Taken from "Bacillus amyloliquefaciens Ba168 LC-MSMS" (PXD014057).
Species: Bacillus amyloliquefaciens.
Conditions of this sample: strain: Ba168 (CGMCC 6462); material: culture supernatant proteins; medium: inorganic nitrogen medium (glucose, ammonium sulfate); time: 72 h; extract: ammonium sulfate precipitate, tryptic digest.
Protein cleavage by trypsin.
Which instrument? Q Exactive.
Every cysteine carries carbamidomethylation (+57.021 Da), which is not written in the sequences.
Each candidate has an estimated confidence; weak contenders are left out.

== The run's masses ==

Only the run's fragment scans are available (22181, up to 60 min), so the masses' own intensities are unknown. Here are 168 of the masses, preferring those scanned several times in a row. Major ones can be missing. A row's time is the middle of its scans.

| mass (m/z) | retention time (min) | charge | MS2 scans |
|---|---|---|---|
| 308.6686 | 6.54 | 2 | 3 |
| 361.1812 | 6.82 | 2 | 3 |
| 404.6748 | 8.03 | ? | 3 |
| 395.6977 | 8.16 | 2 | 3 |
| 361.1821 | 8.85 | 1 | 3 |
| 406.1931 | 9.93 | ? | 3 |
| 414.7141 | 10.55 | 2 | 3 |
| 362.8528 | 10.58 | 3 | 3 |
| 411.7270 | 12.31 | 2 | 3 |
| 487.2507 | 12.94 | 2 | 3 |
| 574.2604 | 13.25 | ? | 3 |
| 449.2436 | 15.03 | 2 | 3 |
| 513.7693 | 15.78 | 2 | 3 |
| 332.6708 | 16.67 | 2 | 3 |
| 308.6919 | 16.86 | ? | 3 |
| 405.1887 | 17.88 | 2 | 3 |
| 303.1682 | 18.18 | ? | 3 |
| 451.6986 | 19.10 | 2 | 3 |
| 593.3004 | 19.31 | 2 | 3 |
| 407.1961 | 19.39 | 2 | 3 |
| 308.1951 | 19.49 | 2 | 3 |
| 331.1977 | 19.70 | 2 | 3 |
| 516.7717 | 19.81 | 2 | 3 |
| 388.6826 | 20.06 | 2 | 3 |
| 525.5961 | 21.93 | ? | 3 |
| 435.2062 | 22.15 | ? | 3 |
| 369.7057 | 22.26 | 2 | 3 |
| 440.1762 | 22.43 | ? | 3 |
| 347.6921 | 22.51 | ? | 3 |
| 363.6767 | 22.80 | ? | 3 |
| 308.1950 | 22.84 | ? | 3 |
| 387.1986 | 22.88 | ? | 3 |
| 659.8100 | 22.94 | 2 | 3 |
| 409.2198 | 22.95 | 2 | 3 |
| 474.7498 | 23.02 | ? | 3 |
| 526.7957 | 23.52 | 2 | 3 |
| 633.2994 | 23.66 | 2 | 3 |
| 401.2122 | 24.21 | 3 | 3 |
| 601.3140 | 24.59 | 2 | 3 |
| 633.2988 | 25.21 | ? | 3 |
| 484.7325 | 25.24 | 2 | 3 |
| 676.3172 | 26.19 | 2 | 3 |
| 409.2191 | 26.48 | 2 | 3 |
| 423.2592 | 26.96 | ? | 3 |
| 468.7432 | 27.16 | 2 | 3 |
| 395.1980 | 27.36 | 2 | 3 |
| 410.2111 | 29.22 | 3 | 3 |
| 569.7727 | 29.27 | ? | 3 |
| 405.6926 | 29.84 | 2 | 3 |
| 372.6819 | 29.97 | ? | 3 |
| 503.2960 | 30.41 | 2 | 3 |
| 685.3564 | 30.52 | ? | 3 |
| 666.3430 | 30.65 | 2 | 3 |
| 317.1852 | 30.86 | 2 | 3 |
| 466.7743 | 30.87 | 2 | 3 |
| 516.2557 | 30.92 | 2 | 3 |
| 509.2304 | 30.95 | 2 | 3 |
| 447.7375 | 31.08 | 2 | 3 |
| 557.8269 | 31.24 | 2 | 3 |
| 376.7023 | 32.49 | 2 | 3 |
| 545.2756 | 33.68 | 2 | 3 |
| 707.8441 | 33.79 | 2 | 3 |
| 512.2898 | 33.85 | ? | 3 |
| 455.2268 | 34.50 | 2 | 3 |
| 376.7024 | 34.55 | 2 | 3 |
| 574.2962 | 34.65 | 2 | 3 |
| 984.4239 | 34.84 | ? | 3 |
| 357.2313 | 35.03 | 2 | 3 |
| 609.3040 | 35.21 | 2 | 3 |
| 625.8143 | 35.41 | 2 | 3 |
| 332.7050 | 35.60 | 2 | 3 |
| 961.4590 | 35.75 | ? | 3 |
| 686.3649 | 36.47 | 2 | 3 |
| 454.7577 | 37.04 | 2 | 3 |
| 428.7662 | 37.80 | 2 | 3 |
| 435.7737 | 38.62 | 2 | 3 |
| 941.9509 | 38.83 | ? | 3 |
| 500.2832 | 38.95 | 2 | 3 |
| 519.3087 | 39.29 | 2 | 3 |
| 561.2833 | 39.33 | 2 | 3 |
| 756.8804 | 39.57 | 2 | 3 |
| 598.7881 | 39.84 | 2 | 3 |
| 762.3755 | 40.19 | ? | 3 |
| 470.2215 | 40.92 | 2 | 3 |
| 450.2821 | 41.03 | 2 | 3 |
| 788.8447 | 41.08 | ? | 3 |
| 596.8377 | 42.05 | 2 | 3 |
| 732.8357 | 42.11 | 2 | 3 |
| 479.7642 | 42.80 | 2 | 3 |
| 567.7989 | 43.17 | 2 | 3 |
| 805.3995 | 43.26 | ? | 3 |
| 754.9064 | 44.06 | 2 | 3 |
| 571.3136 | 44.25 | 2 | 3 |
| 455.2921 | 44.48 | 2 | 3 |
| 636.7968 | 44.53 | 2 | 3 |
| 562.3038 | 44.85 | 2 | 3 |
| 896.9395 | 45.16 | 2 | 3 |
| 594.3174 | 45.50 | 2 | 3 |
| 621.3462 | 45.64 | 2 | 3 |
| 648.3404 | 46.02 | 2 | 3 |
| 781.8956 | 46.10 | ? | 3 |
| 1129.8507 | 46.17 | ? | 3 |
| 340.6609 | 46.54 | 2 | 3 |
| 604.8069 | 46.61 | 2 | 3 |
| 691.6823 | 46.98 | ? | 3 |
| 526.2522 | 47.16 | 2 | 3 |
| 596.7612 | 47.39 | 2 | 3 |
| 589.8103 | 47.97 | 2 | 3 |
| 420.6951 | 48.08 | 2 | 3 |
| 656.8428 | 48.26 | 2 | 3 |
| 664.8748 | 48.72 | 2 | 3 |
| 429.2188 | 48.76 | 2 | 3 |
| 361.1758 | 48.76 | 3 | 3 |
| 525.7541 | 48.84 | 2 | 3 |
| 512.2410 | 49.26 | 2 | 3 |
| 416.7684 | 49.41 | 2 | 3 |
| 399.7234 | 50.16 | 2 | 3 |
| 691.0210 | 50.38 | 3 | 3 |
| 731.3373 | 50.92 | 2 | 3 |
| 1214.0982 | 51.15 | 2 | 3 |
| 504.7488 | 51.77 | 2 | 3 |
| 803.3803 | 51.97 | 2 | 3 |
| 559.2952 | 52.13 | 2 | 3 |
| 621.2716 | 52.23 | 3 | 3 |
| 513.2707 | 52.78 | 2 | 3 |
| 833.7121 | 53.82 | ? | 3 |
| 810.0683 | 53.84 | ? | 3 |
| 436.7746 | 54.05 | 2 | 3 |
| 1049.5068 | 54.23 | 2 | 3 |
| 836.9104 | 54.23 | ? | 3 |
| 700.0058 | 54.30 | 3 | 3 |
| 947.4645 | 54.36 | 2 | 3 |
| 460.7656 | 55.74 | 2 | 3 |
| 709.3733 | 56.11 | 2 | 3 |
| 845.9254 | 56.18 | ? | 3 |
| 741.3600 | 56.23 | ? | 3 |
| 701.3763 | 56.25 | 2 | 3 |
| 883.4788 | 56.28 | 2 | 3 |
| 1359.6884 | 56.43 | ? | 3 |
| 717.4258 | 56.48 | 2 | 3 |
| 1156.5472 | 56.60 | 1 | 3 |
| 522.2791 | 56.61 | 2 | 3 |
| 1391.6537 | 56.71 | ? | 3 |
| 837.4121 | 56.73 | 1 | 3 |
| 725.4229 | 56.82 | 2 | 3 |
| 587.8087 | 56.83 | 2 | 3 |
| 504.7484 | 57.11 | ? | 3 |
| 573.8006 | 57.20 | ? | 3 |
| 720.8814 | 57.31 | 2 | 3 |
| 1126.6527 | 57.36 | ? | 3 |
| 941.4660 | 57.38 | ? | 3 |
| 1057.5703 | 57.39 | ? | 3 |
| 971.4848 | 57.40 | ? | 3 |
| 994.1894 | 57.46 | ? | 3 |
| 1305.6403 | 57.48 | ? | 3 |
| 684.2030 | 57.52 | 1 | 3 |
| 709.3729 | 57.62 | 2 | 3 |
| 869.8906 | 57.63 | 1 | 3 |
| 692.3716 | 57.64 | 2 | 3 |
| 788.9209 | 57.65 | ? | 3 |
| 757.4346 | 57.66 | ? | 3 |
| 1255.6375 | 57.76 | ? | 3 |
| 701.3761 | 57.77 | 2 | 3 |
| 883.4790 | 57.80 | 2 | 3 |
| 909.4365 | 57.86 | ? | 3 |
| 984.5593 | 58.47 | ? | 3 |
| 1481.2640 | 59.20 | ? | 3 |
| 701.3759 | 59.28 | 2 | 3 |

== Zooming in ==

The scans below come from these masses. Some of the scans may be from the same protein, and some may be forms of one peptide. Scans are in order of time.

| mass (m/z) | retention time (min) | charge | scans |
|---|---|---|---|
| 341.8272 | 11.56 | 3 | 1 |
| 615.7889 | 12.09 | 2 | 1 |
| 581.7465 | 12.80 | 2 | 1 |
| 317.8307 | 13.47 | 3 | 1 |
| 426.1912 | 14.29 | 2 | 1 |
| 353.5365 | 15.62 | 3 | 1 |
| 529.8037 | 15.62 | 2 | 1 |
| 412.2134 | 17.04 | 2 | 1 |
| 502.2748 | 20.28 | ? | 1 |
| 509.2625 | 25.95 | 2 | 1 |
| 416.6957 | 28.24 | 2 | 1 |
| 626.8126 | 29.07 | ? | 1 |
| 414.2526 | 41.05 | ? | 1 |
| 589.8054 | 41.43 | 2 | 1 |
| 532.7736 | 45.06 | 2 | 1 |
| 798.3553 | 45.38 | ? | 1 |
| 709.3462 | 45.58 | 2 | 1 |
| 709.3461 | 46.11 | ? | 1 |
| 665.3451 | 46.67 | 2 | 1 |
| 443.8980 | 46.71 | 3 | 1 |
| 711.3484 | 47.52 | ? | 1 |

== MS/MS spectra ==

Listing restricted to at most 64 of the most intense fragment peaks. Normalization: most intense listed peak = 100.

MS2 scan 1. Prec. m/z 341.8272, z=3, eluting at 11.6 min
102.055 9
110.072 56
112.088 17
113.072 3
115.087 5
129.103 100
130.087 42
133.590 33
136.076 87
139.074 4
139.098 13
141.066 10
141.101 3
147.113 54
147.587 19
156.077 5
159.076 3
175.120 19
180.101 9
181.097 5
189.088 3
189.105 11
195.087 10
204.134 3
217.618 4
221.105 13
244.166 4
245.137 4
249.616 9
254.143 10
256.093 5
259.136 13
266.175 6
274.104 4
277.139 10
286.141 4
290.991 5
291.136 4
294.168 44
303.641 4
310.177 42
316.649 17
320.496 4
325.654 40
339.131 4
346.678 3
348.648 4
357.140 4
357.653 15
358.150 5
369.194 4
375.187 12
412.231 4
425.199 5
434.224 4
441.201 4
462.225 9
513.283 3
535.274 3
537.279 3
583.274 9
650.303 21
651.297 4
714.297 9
Possible sequences:
* RHM[Oxidation]GTDYK [99%]
Source protein: Chaperone protein DnaK (dnaK, A0AAP3YCW6)
Interpreted peaks:
ion	m/z
y1-H2O	129.103
imm(Y)	136.076
imm(H)	110.072
y1	147.113
b2	294.168
y2	310.177
y1-NH3	130.087
b6-CH4SO	650.303
b2(2+)	147.587
imm(R-NH3)	112.088
b6(2+)	357.653
b3(2+)	221.105
b2-NH3	277.139
int(GT-H2O)	141.066
b6	714.297
b4(2+)	249.616
y5	583.274
a2	266.175
int(GTD-H2O)	256.093
y3	425.199
b4-CH4SO	434.224
b5-H2O(2+)	291.136
p-CH4SO(3+)	320.496
b3	441.201
y6-NH3(2+)	357.140
b2-NH3(2+)	139.074
b6-H2O(2+)	348.648
int(GTD)	274.104
b5-CH4SO	535.274
int(GT)	159.076

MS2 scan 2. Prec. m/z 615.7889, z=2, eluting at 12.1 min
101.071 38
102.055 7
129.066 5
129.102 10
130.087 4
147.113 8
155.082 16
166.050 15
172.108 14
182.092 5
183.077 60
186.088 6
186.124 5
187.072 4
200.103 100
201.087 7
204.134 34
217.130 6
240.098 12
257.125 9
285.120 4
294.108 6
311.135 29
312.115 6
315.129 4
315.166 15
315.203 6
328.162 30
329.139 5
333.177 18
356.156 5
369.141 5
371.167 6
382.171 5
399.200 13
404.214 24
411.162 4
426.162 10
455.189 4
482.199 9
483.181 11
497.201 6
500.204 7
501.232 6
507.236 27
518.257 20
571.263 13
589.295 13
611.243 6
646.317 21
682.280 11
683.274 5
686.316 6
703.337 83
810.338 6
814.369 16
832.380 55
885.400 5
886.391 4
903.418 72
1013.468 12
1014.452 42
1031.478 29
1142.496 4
Possible sequences:
* AQQAEGGANAEGK [99%]
Source protein: Chaperone protein DnaK (dnaK, A0AAP3YCW6)
Interpreted peaks:
ion	m/z
b2	200.103
y8	703.337
y10	903.418
b2-NH3	183.077
y9	832.380
y11-NH3	1014.452
imm(Q)	101.071
y2	204.134
b3	328.162
y11	1031.478
b3-NH3	311.135
y11-H2O(2+)	507.236
y4	404.214
y7	646.317
y5	518.257
y3	333.177
y9-H2O	814.369
y3-H2O	315.166
a2	172.108
y12-H2O(2+)	571.263
y6	589.295
b4	399.200
y11-H2O	1013.468
y1-H2O	129.102
int(QQ)	257.125
y1	147.113
int(AE)	201.087
imm(E)	102.055
int(AN)	186.088
b9-NH3	810.338
y5-NH3	501.232
y8-NH3	686.316
b4-NH3	382.171
b2-H2O	182.092
y2-H2O	186.124
y10-H2O	885.400
int(GA)	129.066
y10-NH3	886.391
y1-NH3	130.087
int(NAE)	315.129
int(EG)	187.072

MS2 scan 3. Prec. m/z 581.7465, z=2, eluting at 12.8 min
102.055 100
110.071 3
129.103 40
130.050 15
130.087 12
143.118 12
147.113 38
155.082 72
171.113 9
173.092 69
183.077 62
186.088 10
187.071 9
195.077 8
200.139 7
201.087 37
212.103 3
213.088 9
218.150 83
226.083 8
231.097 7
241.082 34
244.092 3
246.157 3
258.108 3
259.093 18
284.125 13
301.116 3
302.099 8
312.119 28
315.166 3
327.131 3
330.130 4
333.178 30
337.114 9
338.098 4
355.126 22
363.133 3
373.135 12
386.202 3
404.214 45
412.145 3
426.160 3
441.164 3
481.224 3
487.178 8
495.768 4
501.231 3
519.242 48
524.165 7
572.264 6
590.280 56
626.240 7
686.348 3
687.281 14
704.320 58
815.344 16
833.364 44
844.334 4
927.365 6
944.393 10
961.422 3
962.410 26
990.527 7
Possible sequences:
* EAEENADADAK [99%]
Source protein: Chaperone protein DnaK (dnaK, A0AAP3YCW6)
Interpreted peaks:
ion	m/z
a1	102.055
y2	218.150
a2	173.092
b2-H2O	183.077
y7	704.320
y6	590.280
y5	519.242
y4	404.214
y8	833.364
y1-H2O	129.103
y1	147.113
b2	201.087
int(EE-H2O)	241.082
y3	333.178
b3-H2O	312.119
y9	962.410
int(EEN-H2O)	355.126
int(EE)	259.093
int(EEN)	373.135
y1-NH3	130.087
int(NA)	186.088
y9-H2O	944.393
int(AD)	187.071
int(EN-H2O)	226.083
int(DAD)	302.099
b6-H2O	626.240
int(EE-CO)	231.097
y2-H2O	200.139
y6-H2O	572.264
b3	330.130
int(EN)	244.092
y4-H2O	386.202
y5-H2O	501.231
int(NAD)	301.116
int(ADA)	258.108
y3-H2O	315.166
b4-H2O	441.164

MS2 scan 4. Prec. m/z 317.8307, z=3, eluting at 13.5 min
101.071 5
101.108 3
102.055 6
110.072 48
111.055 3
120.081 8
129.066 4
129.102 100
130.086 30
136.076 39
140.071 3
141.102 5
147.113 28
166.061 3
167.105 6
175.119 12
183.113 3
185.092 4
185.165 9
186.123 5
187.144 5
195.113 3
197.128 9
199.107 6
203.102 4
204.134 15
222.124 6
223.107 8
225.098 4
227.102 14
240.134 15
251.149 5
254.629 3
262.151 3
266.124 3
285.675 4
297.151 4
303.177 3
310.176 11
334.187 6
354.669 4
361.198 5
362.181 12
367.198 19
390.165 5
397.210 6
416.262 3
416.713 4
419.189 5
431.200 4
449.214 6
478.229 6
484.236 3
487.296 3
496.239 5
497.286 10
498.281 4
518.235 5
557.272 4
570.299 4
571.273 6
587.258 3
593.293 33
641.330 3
Possible sequences:
* TEKPEYGK [99%]
Source protein: Phosphopentomutase (deoB, A0AAP3YBE4)
Interpreted peaks:
ion	m/z
y1-H2O	129.102
imm(Y)	136.076
y5	593.293
y1-NH3	130.086
y1	147.113
y3	367.198
y2	204.134
imm(E)	102.055
y4-H2O	478.229
y6(2+)	361.198
int(PEY)	390.165
y2-H2O	186.123
y4	496.239
y7-H2O(2+)	416.713
y5(2+)	297.151
a2	203.102
imm(K)	101.108

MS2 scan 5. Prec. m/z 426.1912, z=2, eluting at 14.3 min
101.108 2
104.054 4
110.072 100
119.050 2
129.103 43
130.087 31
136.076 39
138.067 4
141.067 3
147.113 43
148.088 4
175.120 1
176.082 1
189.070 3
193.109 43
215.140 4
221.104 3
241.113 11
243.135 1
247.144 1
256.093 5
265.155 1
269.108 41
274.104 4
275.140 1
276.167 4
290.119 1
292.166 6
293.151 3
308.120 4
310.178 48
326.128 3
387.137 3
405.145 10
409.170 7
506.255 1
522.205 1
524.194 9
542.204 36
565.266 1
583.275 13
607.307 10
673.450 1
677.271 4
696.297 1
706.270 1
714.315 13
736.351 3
Against scan 1, the neutral mass is about 172.09 Da lighter. The peaks in common include scan 1's y1, y2 and y5. Shifted by that mass: that scan's b3 to 269.108 (b2 here), b6 to 542.204 (b5 here).
Possible sequences:
* HMGTDYK [99%]
Source protein: Chaperone protein DnaK (dnaK, A0AAP3YCW6)
Interpreted peaks:
ion	m/z
imm(H)	110.072
y2	310.178
y1-H2O	129.103
y1	147.113
b2	269.108
imm(Y)	136.076
b5	542.204
y1-NH3	130.087
y5	583.275
y6	714.315
a2	241.113
int(MGTD)	405.145
b5-H2O	524.194
b4-H2O	409.170
y2-H2O	292.166
int(GTD-H2O)	256.093
int(GTD)	274.104
b3-H2O	308.120
imm(M)	104.054
int(MG)	189.070
y2-NH3	293.151
b3	326.128
imm(K)	101.108
y5-H2O	565.266
int(MGT)	290.119

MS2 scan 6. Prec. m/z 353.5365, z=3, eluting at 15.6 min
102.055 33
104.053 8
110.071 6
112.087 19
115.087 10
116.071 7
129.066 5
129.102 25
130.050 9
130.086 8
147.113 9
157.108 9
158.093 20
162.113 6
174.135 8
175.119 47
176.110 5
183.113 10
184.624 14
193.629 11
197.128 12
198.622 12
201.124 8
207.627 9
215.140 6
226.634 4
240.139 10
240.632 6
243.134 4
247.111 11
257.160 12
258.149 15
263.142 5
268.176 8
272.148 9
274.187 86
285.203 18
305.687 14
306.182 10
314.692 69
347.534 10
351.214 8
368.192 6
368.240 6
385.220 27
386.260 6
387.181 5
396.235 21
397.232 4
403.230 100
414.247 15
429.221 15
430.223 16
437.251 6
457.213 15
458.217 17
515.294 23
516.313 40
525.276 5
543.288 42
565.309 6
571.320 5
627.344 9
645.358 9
Possible sequences:
* RKEEIEVR [99%]
Source protein: Chaperone protein DnaK (dnaK, A0AAP3YCW6)
Interpreted peaks:
ion	m/z
y3	403.230
y2	274.187
y1	175.119
b4	543.288
y4	516.313
imm(E)	102.055
y3-H2O	385.220
a4	515.294
b3-H2O	396.235
y1-NH3	158.093
imm(R-NH3)	112.087
b2	285.203
b3	414.247
b3-H2O(2+)	198.622
y2-NH3	257.160
p-H2O(3+)	347.534
y5	645.358
y1-H2O	157.108
b4(2+)	272.148
y5-H2O	627.344
b3(2+)	207.627
b2-NH3	268.176
int(EI-CO)	215.140
b4-H2O	525.276
b4-H2O(2+)	263.142
int(EI)	243.134

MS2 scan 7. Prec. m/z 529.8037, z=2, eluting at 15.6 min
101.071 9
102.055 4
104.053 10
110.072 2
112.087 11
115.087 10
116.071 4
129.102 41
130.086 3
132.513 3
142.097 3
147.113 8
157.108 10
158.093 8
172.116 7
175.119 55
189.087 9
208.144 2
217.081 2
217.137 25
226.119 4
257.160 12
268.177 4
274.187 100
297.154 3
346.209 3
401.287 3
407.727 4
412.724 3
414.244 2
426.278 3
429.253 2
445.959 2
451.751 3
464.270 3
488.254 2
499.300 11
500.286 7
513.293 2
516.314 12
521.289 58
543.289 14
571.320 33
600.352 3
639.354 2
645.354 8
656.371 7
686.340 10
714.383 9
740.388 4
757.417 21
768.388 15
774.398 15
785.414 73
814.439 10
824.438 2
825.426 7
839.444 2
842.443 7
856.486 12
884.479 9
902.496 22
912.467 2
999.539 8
Same neutral mass as scan 6, at another charge and at about the same time. Shared peaks include that scan's b3, b4, y1, y2, y4 and y5.
Possible sequences:
* RKEEIEVR [99%]
Source protein: Chaperone protein DnaK (dnaK, A0AAP3YCW6)
Interpreted peaks:
ion	m/z
y2	274.187
b6	785.414
p-NH3(2+)	521.289
y1	175.119
y7	902.496
a6	757.417
b6-NH3	768.388
y6	774.398
b4	543.289
a7	856.486
y2-NH3	257.160
y4	516.314
imm(R-NH3)	112.087
y1-H2O	157.108
b7	884.479
y1-NH3	158.093
y5	645.354
b5	656.371
imm(E)	102.055
b2-NH3	268.177
y7(2+)	451.751
b3	414.244
Apparently also in the isolation window: MLKDPQAQK (2+), giving y1 147.113, y3 346.209, b4 488.254, y5 571.320, y7 814.439

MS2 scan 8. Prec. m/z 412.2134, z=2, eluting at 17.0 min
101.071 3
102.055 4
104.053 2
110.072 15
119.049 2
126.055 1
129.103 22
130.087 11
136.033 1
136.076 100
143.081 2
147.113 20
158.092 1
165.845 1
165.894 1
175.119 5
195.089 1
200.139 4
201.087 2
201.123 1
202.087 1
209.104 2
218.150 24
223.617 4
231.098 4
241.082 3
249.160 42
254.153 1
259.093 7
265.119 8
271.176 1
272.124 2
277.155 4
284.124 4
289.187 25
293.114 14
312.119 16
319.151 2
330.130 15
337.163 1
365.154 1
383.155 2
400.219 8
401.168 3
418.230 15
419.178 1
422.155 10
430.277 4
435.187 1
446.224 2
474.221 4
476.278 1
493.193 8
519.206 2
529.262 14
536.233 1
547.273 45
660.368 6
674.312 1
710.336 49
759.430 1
Possible sequences:
* LYEEAAK [99%]
Source protein: Chaperone protein DnaK (dnaK, A0AAP3YCW6)
Interpreted peaks:
ion	m/z
imm(Y)	136.076
y6	710.336
y5	547.273
a2	249.160
y3	289.187
y2	218.150
y1-H2O	129.103
y1	147.113
int(EEA-H2O)	312.119
y4	418.230
int(EEA)	330.130
int(YE)	293.114
y5-H2O	529.262
y1-NH3	130.087
int(YEE)	422.155
int(YE-CO)	265.119
int(YEEA)	493.193
y4-H2O	400.219
int(EE)	259.093
b2	277.155
imm(E)	102.055
int(EE-CO)	231.098
y2-H2O	200.139
int(EEAA)	401.168
int(EE-H2O)	241.082
int(EA)	201.087
int(AA)	143.081
int(EAA)	272.124
y2-NH3	201.123
y3-H2O	271.176
Apparently also in the isolation window: HAQHVTEAALR (3+), giving y1 175.119, b2 209.104, b3 337.163, y4 430.277, b4 474.221, y6 660.368

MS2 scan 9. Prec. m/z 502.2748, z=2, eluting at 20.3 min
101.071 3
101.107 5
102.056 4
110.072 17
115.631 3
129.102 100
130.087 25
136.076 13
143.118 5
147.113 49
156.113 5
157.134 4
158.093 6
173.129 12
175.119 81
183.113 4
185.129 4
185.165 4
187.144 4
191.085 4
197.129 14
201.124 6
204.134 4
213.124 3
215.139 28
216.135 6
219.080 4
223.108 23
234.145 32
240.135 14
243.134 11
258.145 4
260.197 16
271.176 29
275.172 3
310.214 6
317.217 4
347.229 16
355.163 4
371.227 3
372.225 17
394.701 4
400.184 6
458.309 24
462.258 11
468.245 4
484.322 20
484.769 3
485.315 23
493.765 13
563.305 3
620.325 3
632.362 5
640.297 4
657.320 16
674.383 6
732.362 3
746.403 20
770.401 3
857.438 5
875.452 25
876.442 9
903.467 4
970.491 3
Possible sequences:
* KENGIDLSK [99%]
Source protein: Chaperone protein DnaK (dnaK, A0AAP3YCW6)
Interpreted peaks:
ion	m/z
y1-H2O	129.102
y1	147.113
y2	234.145
y1-NH3	130.087
y8	875.452
y7	746.403
y3	347.229
b6	657.320
b2-H2O	240.135
p-NH3(2+)	493.765
y4	462.258
int(NGID)	400.184
y2-H2O	216.135
y6	632.362
a1	101.107
b8	857.438
b3-NH3	355.163
b6-NH3	640.297
b2	258.145
imm(E)	102.056
b7	770.401

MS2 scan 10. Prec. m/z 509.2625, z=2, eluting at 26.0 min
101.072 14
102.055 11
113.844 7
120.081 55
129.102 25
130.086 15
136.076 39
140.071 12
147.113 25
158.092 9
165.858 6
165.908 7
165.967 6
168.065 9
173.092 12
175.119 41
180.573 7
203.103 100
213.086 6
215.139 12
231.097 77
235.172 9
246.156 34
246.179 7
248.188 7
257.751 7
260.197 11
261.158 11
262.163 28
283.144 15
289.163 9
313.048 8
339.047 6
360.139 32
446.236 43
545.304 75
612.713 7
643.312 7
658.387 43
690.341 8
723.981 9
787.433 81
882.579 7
Possible sequences:
* TEEIVAEAR [99%]
Source protein: Universal stress protein (PV946_11625, A0AAP3YET5)
Interpreted peaks:
ion	m/z
a2	203.103
y7	787.433
b2	231.097
y5	545.304
y4	446.236
y6	658.387
y1	175.119
y2	246.156
b3	360.139
imm(E)	102.055
y1-NH3	158.092
b2-H2O	213.086

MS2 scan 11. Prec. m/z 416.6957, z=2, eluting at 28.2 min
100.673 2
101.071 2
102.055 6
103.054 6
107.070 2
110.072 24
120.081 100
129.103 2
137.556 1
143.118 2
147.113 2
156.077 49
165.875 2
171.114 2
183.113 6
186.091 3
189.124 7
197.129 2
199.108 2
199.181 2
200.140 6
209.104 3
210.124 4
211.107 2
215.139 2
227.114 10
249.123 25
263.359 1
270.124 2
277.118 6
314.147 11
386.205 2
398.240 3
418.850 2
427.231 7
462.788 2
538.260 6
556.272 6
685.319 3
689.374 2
Possible sequences:
* FEELSAH [99%]
Source protein: Chaperone protein DnaK (dnaK, A0AAP3YCW6)
Interpreted peaks:
ion	m/z
imm(F)	120.081
y1	156.077
a2	249.123
imm(H)	110.072
y3	314.147
y2	227.114
y4	427.231
y5	556.272
y5-H2O	538.260
imm(E)	102.055
b2	277.118
y2-H2O	209.104
y6	685.319

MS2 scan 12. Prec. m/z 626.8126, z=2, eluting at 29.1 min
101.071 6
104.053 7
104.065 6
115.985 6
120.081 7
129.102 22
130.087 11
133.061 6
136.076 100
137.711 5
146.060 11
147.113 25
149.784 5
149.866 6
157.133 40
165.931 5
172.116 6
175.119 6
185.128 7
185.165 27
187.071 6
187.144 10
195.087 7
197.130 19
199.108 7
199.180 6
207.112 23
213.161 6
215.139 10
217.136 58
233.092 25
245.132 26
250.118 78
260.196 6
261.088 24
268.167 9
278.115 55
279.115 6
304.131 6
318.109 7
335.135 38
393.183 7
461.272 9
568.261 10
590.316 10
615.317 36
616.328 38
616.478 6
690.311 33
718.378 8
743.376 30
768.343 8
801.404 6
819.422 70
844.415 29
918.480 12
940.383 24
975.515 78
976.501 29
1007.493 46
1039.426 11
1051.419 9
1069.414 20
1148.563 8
Possible sequences:
* NYGVTQESNLK [99%]
Source protein: Metallo-beta-lactamase domain-containing protein (BKP66_10870, A0AAP7N505)
Interpreted peaks:
ion	m/z
imm(Y)	136.076
a2	250.118
y9	975.515
y7	819.422
b2	278.115
b3	335.135
y1	147.113
b2-NH3	261.088
y1-H2O	129.102
y8	918.480
y1-NH3	130.087
y5	590.316
y4	461.272
y6	718.378
b3-NH3	318.109
y2	260.196
imm(Q)	101.071
y7-H2O	801.404

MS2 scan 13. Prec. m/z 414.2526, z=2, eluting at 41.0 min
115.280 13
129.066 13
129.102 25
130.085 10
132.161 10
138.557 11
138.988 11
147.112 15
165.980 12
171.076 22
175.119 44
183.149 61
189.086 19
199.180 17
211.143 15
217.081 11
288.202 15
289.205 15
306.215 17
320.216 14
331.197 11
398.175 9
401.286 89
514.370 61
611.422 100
Possible sequences:
* TDPILIR [99%]
Source protein: Metallo-beta-lactamase domain-containing protein (BKP66_10870, A0AAP7N505)
Interpreted peaks:
ion	m/z
y5	611.422
y3	401.286
int(PI-CO)	183.149
y4	514.370
y1	175.119
a2	189.086
y5(2+)	306.215
y2	288.202
int(PI)	211.143
b2	217.081

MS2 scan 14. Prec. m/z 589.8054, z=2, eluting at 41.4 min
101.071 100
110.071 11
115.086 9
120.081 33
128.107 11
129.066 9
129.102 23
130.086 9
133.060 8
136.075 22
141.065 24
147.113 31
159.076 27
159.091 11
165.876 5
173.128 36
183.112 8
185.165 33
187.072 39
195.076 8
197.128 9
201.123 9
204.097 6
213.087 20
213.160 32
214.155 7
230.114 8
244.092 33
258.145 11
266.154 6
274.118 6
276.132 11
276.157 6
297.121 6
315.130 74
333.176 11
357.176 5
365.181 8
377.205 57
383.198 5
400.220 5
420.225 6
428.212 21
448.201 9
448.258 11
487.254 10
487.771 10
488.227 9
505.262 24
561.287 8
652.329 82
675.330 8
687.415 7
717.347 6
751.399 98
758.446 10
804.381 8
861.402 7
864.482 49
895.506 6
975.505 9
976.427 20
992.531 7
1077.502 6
Possible sequences:
* ADQLVFQTEK [99%]
Source protein: Chaperone protein DnaK (dnaK, A0AAP3YCW6)
Interpreted peaks:
ion	m/z
imm(Q)	101.071
y6	751.399
y5	652.329
b3	315.130
y3	377.205
y7	864.482
b2	187.072
imm(F)	120.081
int(LV-CO)	185.165
int(DQ)	244.092
int(LV)	213.160
y1	147.113
a2	159.076
y4	505.262
y1-H2O	129.102
b4	428.212
int(FQ)	276.132
y2-H2O	258.145
y4-H2O	487.254
y8-H2O(2+)	487.771
y1-NH3	130.086
y8-NH3	975.505
int(QT)	230.114
y8	992.531
y2	276.157
b3-H2O	297.121
a4	400.220
int(DQL)	357.176

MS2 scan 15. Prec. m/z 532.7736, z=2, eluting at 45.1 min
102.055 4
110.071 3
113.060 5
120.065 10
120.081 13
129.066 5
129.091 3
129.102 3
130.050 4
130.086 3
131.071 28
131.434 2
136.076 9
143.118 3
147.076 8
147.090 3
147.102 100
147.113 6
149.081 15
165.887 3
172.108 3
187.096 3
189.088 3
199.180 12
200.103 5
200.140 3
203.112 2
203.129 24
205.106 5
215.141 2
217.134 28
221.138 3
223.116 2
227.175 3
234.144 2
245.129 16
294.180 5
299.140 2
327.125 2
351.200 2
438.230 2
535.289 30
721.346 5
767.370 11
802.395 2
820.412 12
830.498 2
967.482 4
Possible sequences:
* PFVGEPGSFK [99%]
Source protein: Phosphopentomutase (deoB, A0AAP3YBE4)
Interpreted peaks:
ion	m/z
y5	535.289
a2	217.134
b2	245.129
imm(F)	120.081
y8	820.412
y1	147.113
y2	294.180
y7	721.346
y9	967.482
imm(E)	102.055
y1-H2O	129.102
y1-NH3	130.086
y8-H2O	802.395
y4	438.230

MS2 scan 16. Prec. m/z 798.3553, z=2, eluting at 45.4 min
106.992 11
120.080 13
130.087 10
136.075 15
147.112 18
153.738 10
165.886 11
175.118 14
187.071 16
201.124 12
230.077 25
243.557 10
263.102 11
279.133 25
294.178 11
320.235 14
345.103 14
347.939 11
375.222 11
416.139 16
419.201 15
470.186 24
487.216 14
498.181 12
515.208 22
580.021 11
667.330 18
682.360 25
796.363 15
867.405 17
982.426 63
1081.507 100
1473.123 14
Possible sequences:
* ADDNVVDAEYEEVK [99%]
Source protein: Chaperone protein DnaK (dnaK, A0AAP3YCW6)
Interpreted peaks:
ion	m/z
y9	1081.507
y8	982.426
int(DN)	230.077
b5	515.208
y5	667.330
y1	147.112
y7	867.405
b2	187.071
b4	416.139
y6	796.363
imm(Y)	136.075
a5	487.216
int(DDN)	345.103
b5-NH3	498.181
y3	375.222
y1-NH3	130.087

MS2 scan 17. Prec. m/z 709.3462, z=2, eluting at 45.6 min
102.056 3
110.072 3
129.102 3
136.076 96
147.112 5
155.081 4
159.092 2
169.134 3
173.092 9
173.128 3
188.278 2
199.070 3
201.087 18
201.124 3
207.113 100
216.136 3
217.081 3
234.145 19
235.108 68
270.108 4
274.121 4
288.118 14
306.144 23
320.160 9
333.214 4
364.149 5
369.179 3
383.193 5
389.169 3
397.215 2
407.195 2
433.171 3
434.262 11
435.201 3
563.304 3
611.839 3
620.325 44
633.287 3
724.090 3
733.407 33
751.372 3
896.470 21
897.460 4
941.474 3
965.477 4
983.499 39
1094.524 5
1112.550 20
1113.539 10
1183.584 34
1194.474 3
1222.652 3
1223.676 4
Possible sequences:
* AYAESYLGETVSK [99%]
Source protein: Chaperone protein DnaK (dnaK, A0AAP3YCW6)
Interpreted peaks:
ion	m/z
a2	207.113
imm(Y)	136.076
b2	235.108
y6	620.325
y9	983.499
y11	1183.584
y7	733.407
b3	306.144
y8	896.470
y10	1112.550
y2	234.145
int(AE)	201.087
int(AES)	288.118
y4	434.262
int(AE-CO)	173.092
int(YAE)	364.149
y1	147.112
int(AES-H2O)	270.108
y3	333.214
int(TV)	201.124
imm(E)	102.056
int(ES)	217.081
int(TV-CO)	173.128
y5	563.304
y1-H2O	129.102
y2-H2O	216.136
int(ES-H2O)	199.070

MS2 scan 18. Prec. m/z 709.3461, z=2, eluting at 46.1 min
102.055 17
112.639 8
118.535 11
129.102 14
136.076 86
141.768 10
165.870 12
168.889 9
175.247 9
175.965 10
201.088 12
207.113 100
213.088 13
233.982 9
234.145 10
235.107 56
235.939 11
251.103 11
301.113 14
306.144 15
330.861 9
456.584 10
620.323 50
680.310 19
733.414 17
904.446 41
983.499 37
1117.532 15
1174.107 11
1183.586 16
Same precursor as scan 17. Shared peaks include scan 17's b2, b3, y2, y6, y7, y9 and y11.
Possible sequences:
* AYAESYLGETVSK [99%]
Source protein: Chaperone protein DnaK (dnaK, A0AAP3YCW6)
Interpreted peaks:
ion	m/z
a2	207.113
imm(Y)	136.076
b2	235.107
y6	620.323
y9	983.499
y7	733.414
imm(E)	102.055
y11	1183.586
b3	306.144
y1-H2O	129.102
int(AE)	201.088
int(SY)	251.103
y2	234.145

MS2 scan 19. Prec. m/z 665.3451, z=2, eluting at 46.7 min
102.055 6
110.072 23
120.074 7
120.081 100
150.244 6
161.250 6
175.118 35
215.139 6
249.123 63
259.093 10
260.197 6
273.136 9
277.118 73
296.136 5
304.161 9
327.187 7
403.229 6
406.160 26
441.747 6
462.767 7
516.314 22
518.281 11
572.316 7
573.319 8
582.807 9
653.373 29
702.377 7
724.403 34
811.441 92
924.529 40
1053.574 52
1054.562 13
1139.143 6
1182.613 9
Against scan 11, this peptide measures about 497.30 Da heavier. The peaks in common include scan 11's b2. Shifted by that mass: scan 11's y1 to 653.373 (y5 here), y2 to 724.403 (y6 here), y3 to 811.441 (y7 here), y4 to 924.529 (y8 here), y5 to 1053.574 (y9 here).
Possible sequences:
* FEELSAHLVER [99%]
Source protein: Chaperone protein DnaK (dnaK, A0AAP3YCW6)
Interpreted peaks:
ion	m/z
imm(F)	120.081
y7	811.441
b2	277.118
a2	249.123
y9	1053.574
y8	924.529
y1	175.118
y6	724.403
y5	653.373
b3	406.160
imm(H)	110.072
y4	516.314
y9-H2O(2+)	518.281
int(EE)	259.093
y2	304.161
y10	1182.613
y10-H2O(2+)	582.807
y8(2+)	462.767
y5(2+)	327.187
imm(E)	102.055
y3	403.229
int(SAH)	296.136

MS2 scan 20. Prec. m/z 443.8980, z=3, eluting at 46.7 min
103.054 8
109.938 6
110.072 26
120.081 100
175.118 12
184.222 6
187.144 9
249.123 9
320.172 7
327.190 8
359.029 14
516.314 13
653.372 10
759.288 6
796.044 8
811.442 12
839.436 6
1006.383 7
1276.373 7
The same neutral mass as scan 19, in a different charge state and at about the same time. Shared peaks include scan 19's y1, y4, y5, y5(2+) and y7.
Possible sequences:
* FEELSAHLVER [90%]
Source protein: Chaperone protein DnaK (dnaK, A0AAP3YCW6)
Interpreted peaks:
ion	m/z
imm(F)	120.081
imm(H)	110.072
y4	516.314
y1	175.118
y7	811.442
y5	653.372
a2	249.123
y5(2+)	327.190

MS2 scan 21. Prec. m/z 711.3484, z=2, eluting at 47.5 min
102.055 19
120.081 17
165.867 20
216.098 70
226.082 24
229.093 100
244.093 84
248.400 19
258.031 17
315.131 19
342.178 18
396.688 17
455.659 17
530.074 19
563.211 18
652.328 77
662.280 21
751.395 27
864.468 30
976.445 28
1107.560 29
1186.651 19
Against scan 14, this peptide measures about 243.09 Da heavier. Shared peaks include that scan's y5, y6 and y7.
Possible sequences:
* NEADQLVFQTEK [90%]
Source protein: Chaperone protein DnaK (dnaK, A0AAP3YCW6)
Interpreted peaks:
ion	m/z
b2	244.093
y5	652.328
a2	216.098
y7	864.468
y9	1107.560
y6	751.395
b2-H2O	226.082
imm(E)	102.055
b3	315.131
imm(F)	120.081

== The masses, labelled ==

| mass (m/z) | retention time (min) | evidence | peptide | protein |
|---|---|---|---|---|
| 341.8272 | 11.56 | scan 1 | RHM[Oxidation]GTDYK | dnaK |
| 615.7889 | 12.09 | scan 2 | AQQAEGGANAEGK | dnaK |
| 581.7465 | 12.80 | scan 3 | EAEENADADAK | dnaK |
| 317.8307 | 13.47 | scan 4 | TEKPEYGK | deoB |
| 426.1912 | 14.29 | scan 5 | HMGTDYK | dnaK |
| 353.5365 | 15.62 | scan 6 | RKEEIEVR | dnaK |
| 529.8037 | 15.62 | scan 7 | RKEEIEVR | dnaK |
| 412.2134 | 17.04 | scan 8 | LYEEAAK | dnaK |
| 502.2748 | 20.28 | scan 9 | KENGIDLSK | dnaK |
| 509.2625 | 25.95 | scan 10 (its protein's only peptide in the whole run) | TEEIVAEAR | Universal stress protein (A0AAP3YET5) (rests on one peptide) |
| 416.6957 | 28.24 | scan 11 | FEELSAH | dnaK |
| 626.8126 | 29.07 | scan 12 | NYGVTQESNLK | Metallo-beta-lactamase domain-containing protein (A0AAP7N505) |
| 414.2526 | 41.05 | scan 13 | TDPILIR | Metallo-beta-lactamase domain-containing protein (A0AAP7N505) |
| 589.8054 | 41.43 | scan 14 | ADQLVFQTEK | dnaK |
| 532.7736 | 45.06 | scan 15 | PFVGEPGSFK | deoB |
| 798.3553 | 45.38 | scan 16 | ADDNVVDAEYEEVK | dnaK |
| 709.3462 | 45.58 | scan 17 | AYAESYLGETVSK | dnaK |
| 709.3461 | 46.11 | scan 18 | AYAESYLGETVSK | dnaK |
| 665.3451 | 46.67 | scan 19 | FEELSAHLVER | dnaK |
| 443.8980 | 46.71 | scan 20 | FEELSAHLVER | dnaK |
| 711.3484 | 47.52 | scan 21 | NEADQLVFQTEK | dnaK |

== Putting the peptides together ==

- Scans 1, 2, 3, 5, 6, 7, 8, 9, 11, 14, 16, 17, 18, 19, 20 and 21: 13 peptides of Chaperone protein DnaK (dnaK, A0AAP3YCW6). These scans cover residues 69-76, 99-111, 216-224, 275-285, 488-518, 572-591 and 593-606 of its 612 residues.
- Scans 4 and 15: 2 peptides of Phosphopentomutase (deoB, A0AAP3YBE4). These scans cover residues 200-209 and 380-387 of its 394 residues.
- Scans 12 and 13: 2 peptides of Metallo-beta-lactamase domain-containing protein (BKP66_10870, A0AAP7N505). These scans cover residues 51-57 and 81-91 of its 281 residues.